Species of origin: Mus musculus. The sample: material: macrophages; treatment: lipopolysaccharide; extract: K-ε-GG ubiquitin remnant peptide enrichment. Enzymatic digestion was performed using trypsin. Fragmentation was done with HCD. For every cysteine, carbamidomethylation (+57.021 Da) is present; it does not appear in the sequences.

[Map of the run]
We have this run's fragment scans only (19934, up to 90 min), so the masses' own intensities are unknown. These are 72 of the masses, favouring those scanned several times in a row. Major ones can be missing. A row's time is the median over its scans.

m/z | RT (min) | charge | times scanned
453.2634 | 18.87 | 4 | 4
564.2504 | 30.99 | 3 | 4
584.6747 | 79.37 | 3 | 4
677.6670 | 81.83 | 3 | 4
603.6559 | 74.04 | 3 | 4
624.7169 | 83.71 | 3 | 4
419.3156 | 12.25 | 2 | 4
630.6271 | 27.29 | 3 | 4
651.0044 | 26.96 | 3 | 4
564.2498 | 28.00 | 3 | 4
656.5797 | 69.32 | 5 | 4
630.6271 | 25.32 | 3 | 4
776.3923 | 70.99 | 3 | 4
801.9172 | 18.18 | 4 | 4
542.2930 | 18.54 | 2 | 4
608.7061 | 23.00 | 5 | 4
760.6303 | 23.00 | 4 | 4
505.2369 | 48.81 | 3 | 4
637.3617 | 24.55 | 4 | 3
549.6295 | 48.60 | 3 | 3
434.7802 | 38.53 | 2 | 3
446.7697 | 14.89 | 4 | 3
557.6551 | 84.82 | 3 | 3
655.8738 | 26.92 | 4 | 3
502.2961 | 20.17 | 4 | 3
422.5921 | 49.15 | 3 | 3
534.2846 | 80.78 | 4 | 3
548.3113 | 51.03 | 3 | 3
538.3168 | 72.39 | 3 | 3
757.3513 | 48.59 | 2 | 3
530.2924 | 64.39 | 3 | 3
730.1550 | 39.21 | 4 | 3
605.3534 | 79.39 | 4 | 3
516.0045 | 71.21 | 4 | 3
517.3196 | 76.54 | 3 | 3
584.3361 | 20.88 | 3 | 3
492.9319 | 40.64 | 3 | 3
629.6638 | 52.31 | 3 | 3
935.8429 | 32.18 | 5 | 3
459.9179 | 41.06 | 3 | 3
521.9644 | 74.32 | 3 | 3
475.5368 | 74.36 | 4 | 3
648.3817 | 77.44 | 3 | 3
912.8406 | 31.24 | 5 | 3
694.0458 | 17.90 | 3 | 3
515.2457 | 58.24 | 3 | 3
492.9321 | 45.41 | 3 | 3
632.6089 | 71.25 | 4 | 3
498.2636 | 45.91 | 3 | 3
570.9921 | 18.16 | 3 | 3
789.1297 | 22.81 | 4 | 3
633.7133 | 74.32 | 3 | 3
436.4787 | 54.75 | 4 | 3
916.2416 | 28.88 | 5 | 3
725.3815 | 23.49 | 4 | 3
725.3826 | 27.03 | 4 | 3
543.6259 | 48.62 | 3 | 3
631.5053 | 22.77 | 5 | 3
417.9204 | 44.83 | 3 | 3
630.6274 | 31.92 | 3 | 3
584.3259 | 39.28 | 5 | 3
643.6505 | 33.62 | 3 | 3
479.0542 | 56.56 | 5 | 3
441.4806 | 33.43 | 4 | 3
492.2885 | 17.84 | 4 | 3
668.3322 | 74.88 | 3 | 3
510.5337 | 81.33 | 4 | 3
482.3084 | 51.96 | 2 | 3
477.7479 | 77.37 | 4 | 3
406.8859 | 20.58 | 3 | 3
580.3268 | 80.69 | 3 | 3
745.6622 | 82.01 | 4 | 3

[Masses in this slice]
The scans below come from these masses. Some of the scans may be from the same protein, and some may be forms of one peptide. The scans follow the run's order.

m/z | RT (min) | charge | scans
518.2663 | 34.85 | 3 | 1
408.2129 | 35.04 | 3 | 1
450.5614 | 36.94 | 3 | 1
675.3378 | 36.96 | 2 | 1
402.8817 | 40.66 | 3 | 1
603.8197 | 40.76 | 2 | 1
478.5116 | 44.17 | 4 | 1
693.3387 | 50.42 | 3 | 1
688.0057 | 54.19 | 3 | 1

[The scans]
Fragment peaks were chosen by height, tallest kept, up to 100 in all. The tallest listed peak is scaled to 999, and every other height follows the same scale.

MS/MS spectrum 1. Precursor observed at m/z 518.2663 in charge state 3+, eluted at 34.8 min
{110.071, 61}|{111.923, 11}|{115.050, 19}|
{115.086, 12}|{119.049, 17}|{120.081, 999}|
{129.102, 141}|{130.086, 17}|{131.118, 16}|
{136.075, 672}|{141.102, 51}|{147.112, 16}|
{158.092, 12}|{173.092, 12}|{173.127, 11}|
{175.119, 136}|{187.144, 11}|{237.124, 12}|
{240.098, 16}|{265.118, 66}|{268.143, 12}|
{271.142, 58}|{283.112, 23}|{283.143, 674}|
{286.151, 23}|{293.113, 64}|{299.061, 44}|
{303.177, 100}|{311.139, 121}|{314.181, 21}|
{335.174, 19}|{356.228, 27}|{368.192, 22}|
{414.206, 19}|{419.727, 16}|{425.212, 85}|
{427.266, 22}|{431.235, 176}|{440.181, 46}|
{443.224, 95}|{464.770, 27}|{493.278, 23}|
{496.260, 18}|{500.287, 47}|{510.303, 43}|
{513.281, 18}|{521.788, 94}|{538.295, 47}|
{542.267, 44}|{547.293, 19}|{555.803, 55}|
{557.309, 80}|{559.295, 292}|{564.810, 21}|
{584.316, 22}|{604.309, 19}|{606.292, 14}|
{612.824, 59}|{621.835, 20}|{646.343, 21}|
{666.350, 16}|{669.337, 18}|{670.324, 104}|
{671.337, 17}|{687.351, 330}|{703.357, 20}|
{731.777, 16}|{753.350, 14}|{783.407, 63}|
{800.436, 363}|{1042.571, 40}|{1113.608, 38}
Putative IDs: {"FYEAK[GG]LQQQQR": "99%"}
Source protein: Pericentriolar material 1 protein (Pcm1, Q9R0L6)
Peak labels: immonium F (120.08), immonium Y (136.08), y(1)-NH3 (158.09), y(1) (175.12), int. YE-CO (265.12), a(2) (283.14), y(2)-NH3 (286.15), int. YE (293.11), y(2) (303.18), b(2) (311.14), int. AK[GG] (314.18), int. K[GG]L (356.23), y(3)-NH3 (414.21), b(6)-NH3 2+ (425.21), int. AK[GG]L (427.27), y(3) (431.24), b(3) (440.18), int. EAK[GG] (443.22), y(7)-NH3 2+ (513.28), y(7) 2+ (521.79), y(4)-NH3 (542.27), y(8) 2+ (557.31), y(4) (559.30), y(9)-H2O 2+ (612.82), y(9) 2+ (621.84), y(5)-NH3 (670.32), y(5) (687.35), y(10) 2+ (703.36), b(5) (753.35), y(6)-NH3 (783.41), y(6) (800.44), y(7) (1042.57), y(8) (1113.61)

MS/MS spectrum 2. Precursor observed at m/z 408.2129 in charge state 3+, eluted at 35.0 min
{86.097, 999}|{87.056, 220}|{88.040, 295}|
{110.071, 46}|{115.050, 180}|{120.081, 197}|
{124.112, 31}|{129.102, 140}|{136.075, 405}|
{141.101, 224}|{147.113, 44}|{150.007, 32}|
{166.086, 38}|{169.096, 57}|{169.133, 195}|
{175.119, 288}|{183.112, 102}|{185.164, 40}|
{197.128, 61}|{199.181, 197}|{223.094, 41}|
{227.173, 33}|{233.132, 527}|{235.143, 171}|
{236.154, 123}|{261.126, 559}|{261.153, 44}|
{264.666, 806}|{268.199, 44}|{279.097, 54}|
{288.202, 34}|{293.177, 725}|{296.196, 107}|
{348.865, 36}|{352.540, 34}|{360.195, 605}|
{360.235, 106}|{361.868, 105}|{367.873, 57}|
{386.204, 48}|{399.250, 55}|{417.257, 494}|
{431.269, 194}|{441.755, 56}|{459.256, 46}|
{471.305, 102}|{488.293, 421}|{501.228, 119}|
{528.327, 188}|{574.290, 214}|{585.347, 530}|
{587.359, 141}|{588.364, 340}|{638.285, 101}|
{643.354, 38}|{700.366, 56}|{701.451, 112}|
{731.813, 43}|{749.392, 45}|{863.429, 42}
Putative IDs: {"M[Oxidation]LVYDPAK[GG]R": "99%"}
Source protein: Cyclin-dependent kinase 1 (Cdk1, P11440)
Peak labels: immonium L/I (86.10), immonium D (88.04), immonium Y (136.08), int. PA-CO (141.10), int. PA (169.10), y(1) (175.12), b(2)-CH4SO (197.13), a(2) (233.13), b(2) (261.13), int. YD (279.10), y(4) 2+ (293.18), b(3)-CH4SO (296.20), b(3) (360.20), y(2) (417.26), b(4)-CH4SO (459.26), y(3) (488.29), b(5)-CH4SO (574.29), y(4) (585.35), b(5) (638.29), y(5) (700.37), y(6) (863.43)

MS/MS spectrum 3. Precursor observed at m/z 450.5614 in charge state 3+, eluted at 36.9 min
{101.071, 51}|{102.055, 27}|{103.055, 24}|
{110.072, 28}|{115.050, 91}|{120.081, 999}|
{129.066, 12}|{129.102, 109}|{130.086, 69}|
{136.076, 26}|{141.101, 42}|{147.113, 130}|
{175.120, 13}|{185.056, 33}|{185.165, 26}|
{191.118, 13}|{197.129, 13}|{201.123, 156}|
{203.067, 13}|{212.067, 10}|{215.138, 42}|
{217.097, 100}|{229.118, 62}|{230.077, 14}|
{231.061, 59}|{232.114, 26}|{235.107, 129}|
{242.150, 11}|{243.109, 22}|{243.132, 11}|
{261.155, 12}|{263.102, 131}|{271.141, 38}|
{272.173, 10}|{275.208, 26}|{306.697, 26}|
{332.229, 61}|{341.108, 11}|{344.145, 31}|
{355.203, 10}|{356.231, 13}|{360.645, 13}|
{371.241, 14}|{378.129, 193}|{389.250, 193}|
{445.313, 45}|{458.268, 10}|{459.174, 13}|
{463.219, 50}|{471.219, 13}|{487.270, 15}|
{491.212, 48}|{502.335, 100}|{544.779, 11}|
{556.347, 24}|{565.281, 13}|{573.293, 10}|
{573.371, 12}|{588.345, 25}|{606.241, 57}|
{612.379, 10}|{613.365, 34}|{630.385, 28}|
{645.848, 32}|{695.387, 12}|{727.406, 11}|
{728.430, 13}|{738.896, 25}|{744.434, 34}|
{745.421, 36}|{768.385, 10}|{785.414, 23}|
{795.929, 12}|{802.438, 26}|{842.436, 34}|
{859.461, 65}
Putative IDs: {"FDDLDNQIK[GG]K": "99%"}
Source protein: Cyclin-dependent kinase 1 (Cdk1, P11440)
Peak labels: immonium Q (101.07), immonium F (120.08), y(1)-H2O (129.10), y(1)-NH3 (130.09), y(1) (147.11), int. DL-CO (201.12), int. DD-CO (203.07), int. DL (229.12), int. DN (230.08), int. DD (231.06), a(2) (235.11), int. QI (242.15), int. NQ (243.11), b(2) (263.10), int. DDL (344.15), int. IK[GG] (356.23), y(2)-H2O (371.24), b(3) (378.13), y(2) (389.25), int. DDLD (459.17), a(4) (463.22), int. LDNQ (471.22), b(4) (491.21), y(3) (502.34), b(5) (606.24), y(4)-H2O (612.38), y(4)-NH3 (613.37), y(5)-NH3 (727.41), y(5) (744.43), y(6)-NH3 (842.44), y(6) (859.46)

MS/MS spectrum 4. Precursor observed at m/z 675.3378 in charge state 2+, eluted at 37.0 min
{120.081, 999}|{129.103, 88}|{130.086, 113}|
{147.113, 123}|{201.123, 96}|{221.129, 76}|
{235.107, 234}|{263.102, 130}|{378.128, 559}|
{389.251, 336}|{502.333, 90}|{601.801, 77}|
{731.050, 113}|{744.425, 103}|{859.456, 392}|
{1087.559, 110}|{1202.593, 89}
Same neutral mass as scan 3, at another charge and at about the same time. Shared peaks include that scan's b(2), b(3), y(1), y(2), y(3), y(5) and y(6).
Putative IDs: {"FDDLDNQIK[GG]K": "99%"}
Source protein: Cyclin-dependent kinase 1 (Cdk1, P11440)
Peak labels: immonium F (120.08), y(1)-H2O (129.10), y(1)-NH3 (130.09), y(1) (147.11), a(2) (235.11), b(2) (263.10), b(3) (378.13), y(2) (389.25), y(3) (502.33), y(9) 2+ (601.80), y(5) (744.43), y(6) (859.46), y(8) (1087.56), y(9) (1202.59)

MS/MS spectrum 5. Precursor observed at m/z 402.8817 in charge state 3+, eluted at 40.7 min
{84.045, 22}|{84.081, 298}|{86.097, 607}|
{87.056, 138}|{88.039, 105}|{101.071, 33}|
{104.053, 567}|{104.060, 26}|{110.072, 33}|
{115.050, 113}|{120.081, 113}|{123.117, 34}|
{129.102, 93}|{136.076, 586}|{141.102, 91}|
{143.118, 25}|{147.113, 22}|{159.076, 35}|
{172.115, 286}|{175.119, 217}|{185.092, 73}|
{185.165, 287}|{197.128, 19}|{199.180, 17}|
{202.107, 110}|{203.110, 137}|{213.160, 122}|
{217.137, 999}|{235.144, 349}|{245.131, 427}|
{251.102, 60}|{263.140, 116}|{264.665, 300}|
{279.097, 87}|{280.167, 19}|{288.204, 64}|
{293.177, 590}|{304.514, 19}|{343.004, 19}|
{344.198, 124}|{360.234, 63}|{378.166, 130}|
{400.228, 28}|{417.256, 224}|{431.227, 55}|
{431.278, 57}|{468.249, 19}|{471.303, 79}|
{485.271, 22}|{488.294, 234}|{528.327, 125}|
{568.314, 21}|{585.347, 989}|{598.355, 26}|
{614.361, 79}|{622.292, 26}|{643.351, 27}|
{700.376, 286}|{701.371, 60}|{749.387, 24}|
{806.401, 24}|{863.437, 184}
Against scan 2, this peptide measures about 15.99 Da lighter. Shared peaks include scan 2's y(1), y(2), y(3), y(4), y(4) 2+, y(5) and y(6). Moved by the same mass: that scan's b(2) to 245.13, b(3) to 344.20, b(5) to 622.29.
Putative IDs: {"MLVYDPAK[GG]R": "99%"}
Source protein: Cyclin-dependent kinase 1 (Cdk1, P11440)
Peak labels: immonium L/I (86.10), immonium D (88.04), immonium M (104.05), immonium Y (136.08), y(1) (175.12), int. LV-CO (185.17), int. LV (213.16), a(2) (217.14), int. VY-CO (235.14), b(2) (245.13), int. YD-CO (251.10), int. VY (263.14), int. YD (279.10), y(4) 2+ (293.18), b(3) (344.20), int. VYD (378.17), y(2)-NH3 (400.23), y(2) (417.26), y(3) (488.29), y(4)-NH3 (568.31), y(4) (585.35), b(5) (622.29), y(5) (700.38), y(6) (863.44)

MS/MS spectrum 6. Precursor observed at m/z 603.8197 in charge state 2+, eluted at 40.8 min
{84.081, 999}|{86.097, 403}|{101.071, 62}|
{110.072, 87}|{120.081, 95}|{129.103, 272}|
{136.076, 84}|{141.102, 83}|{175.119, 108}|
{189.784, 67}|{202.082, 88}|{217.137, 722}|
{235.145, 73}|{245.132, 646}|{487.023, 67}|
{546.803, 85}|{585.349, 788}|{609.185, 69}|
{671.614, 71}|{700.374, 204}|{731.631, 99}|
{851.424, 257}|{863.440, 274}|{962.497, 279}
Same neutral mass as scan 5, in a different charge state and at about the same time. Recurring here: scan 5's b(2), y(1), y(4), y(5) and y(6).
Putative IDs: {"MLVYDPAK[GG]R": "99%"}
Source protein: Cyclin-dependent kinase 1 (Cdk1, P11440)
Peak labels: immonium L/I (86.10), immonium Y (136.08), y(1) (175.12), a(2) (217.14), b(2) (245.13), y(4) (585.35), y(5) (700.37), y(6) (863.44), y(7) (962.50)

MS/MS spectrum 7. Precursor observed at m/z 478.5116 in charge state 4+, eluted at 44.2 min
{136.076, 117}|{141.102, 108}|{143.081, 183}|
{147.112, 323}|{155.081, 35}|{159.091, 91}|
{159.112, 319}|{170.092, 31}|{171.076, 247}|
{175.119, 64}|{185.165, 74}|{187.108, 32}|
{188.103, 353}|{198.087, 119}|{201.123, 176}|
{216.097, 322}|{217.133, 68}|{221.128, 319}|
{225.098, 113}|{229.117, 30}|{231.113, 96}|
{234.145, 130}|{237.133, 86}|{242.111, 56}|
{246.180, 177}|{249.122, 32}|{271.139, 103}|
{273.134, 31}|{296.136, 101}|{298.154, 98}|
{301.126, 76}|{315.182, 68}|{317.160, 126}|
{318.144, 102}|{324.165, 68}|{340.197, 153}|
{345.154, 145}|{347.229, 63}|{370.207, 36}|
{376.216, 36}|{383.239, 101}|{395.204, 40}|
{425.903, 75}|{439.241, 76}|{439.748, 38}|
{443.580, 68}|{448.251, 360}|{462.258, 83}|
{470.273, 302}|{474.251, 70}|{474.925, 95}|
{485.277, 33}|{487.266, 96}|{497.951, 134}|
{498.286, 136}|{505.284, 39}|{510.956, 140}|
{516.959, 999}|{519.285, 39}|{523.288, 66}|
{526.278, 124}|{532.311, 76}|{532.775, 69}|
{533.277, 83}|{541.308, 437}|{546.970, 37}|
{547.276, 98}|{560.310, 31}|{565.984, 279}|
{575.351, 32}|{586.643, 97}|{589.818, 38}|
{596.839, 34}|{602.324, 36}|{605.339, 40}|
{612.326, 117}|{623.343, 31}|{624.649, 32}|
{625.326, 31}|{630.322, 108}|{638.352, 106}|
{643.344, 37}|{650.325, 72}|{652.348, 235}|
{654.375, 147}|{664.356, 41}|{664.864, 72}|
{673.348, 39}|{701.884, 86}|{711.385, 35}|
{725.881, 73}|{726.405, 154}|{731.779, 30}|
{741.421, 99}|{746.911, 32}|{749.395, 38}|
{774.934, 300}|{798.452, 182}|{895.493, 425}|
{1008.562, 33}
Putative IDs: {"NTFPK[GG]WKPGSLASHVK": "95%"}
Source protein: Cyclin-dependent kinase 1 (Cdk1, P11440)
Peak labels: y(1) (147.11), int. PG (155.08), immonium W (159.09), a(2) (188.10), b(2)-H2O (198.09), int. SL (201.12), b(2) (216.10), int. TF-CO (221.13), int. SH (225.10), int. TF-H2O (231.11), int. HV (237.13), int. PGS (242.11), y(2) (246.18), int. TF (249.12), int. ASH (296.14), int. WK (315.18), int. SHV (324.17), int. PK[GG] (340.20), b(3)-H2O (345.15), int. KPGS (370.21), y(3) (383.24), int. ASHV (395.20), y(9)-H2O 2+ (439.24), y(9) 2+ (448.25), y(4) (470.27), precursor-NH3 4+ (474.25), int. FPK[GG] (487.27), y(13) 3+ (516.96), y(5)-H2O (523.29), int. PK[GG]W (526.28), y(5) (541.31), y(14) 3+ (565.98), y(11) 2+ (605.34), int. PK[GG]WK (654.38), int. FPK[GG]W (673.35), y(12) 2+ (726.41), y(7) (741.42), y(13) 2+ (774.93), y(8) (798.45), y(9) (895.49)

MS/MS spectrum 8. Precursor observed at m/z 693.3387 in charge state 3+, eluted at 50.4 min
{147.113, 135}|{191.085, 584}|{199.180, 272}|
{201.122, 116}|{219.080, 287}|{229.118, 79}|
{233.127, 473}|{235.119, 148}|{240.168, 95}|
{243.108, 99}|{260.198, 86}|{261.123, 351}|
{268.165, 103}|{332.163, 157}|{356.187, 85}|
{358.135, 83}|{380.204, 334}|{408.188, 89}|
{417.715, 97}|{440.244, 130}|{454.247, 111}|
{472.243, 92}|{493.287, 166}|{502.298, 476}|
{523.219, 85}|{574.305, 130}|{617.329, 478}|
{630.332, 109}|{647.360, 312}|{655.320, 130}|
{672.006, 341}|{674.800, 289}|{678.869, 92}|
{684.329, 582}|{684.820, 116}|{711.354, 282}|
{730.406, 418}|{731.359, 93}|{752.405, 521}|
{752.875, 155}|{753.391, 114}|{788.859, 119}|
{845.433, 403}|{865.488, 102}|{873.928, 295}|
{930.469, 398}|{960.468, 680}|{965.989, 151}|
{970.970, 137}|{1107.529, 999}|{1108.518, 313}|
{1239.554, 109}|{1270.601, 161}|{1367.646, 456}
Putative IDs: {"M[Oxidation]ALK[GG]HPYFDDLDNQIK": "99%"}
Source protein: Cyclin-dependent kinase 1 (Cdk1, P11440)
Peak labels: y(1) (147.11), a(2) (191.09), int. DL-CO (201.12), b(2) (219.08), int. DL (229.12), int. PY-CO (233.13), int. HP (235.12), int. NQ (243.11), y(2) (260.20), int. PY (261.12), b(3)-CH4SO (268.17), b(3) (332.16), b(5) 2+ (356.19), int. DNQ (358.14), int. K[GG]H (380.20), int. LK[GG]H (493.29), y(4) (502.30), int. PYFD (523.22), b(4) (574.31), y(5) (617.33), b(5)-CH4SO (647.36), precursor-CH4SO 3+ (672.01), b(10) 2+ (674.80), y(11) 2+ (684.33), b(5) (711.35), y(6) (730.41), b(11) 2+ (731.36), b(12) 2+ (788.86), y(7) (845.43), y(13) 2+ (873.93), y(14) 2+ (930.47), y(8) (960.47), y(15) 2+ (965.99), y(9) (1107.53), y(10) (1270.60), y(11) (1367.65)

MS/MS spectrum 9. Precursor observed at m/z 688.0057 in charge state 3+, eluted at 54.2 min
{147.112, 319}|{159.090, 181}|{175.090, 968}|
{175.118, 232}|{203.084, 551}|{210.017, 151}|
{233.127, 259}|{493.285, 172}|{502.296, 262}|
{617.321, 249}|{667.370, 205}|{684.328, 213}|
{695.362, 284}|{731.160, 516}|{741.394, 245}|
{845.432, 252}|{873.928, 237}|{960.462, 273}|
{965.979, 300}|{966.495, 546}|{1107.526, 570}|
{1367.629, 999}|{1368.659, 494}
Compared with scan 8, the neutral mass is about 16.00 Da lighter. Shared peaks include that scan's y(5), y(7), y(8), y(9), y(11), y(11) 2+, y(13) 2+ and y(15) 2+. Shifted by that mass: that scan's b(2) to 203.08, b(5) to 695.36.
Putative IDs: {"MALK[GG]HPYFDDLDNQIK": "99%"}
Source protein: Cyclin-dependent kinase 1 (Cdk1, P11440)
Peak labels: y(1) (147.11), a(2) (175.09), b(2) (203.08), int. LK[GG]H (493.29), y(4) (502.30), y(5) (617.32), a(5) (667.37), y(11) 2+ (684.33), b(5) (695.36), y(7) (845.43), y(13) 2+ (873.93), y(8) (960.46), y(15) 2+ (965.98), y(9) (1107.53), y(11) (1367.63)

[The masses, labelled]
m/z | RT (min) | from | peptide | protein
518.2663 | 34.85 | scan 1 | FYEAK[GG]LQQQQR | Pcm1
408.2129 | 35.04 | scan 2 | M[Oxidation]LVYDPAK[GG]R | Cdk1
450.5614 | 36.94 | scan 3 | FDDLDNQIK[GG]K | Cdk1
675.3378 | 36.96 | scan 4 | FDDLDNQIK[GG]K | Cdk1
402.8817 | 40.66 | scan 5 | MLVYDPAK[GG]R | Cdk1
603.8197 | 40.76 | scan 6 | MLVYDPAK[GG]R | Cdk1
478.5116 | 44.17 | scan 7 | NTFPK[GG]WKPGSLASHVK | Cdk1
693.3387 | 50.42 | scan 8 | M[Oxidation]ALK[GG]HPYFDDLDNQIK | Cdk1
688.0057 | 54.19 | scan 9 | MALK[GG]HPYFDDLDNQIK | Cdk1

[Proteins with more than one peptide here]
- Scans 2, 3, 4, 5, 6, 7, 8 and 9: 4 peptides of Cyclin-dependent kinase 1 (Cdk1, P11440). These scans cover residues 239-254, 267-275 and 280-296 of its 297 residues.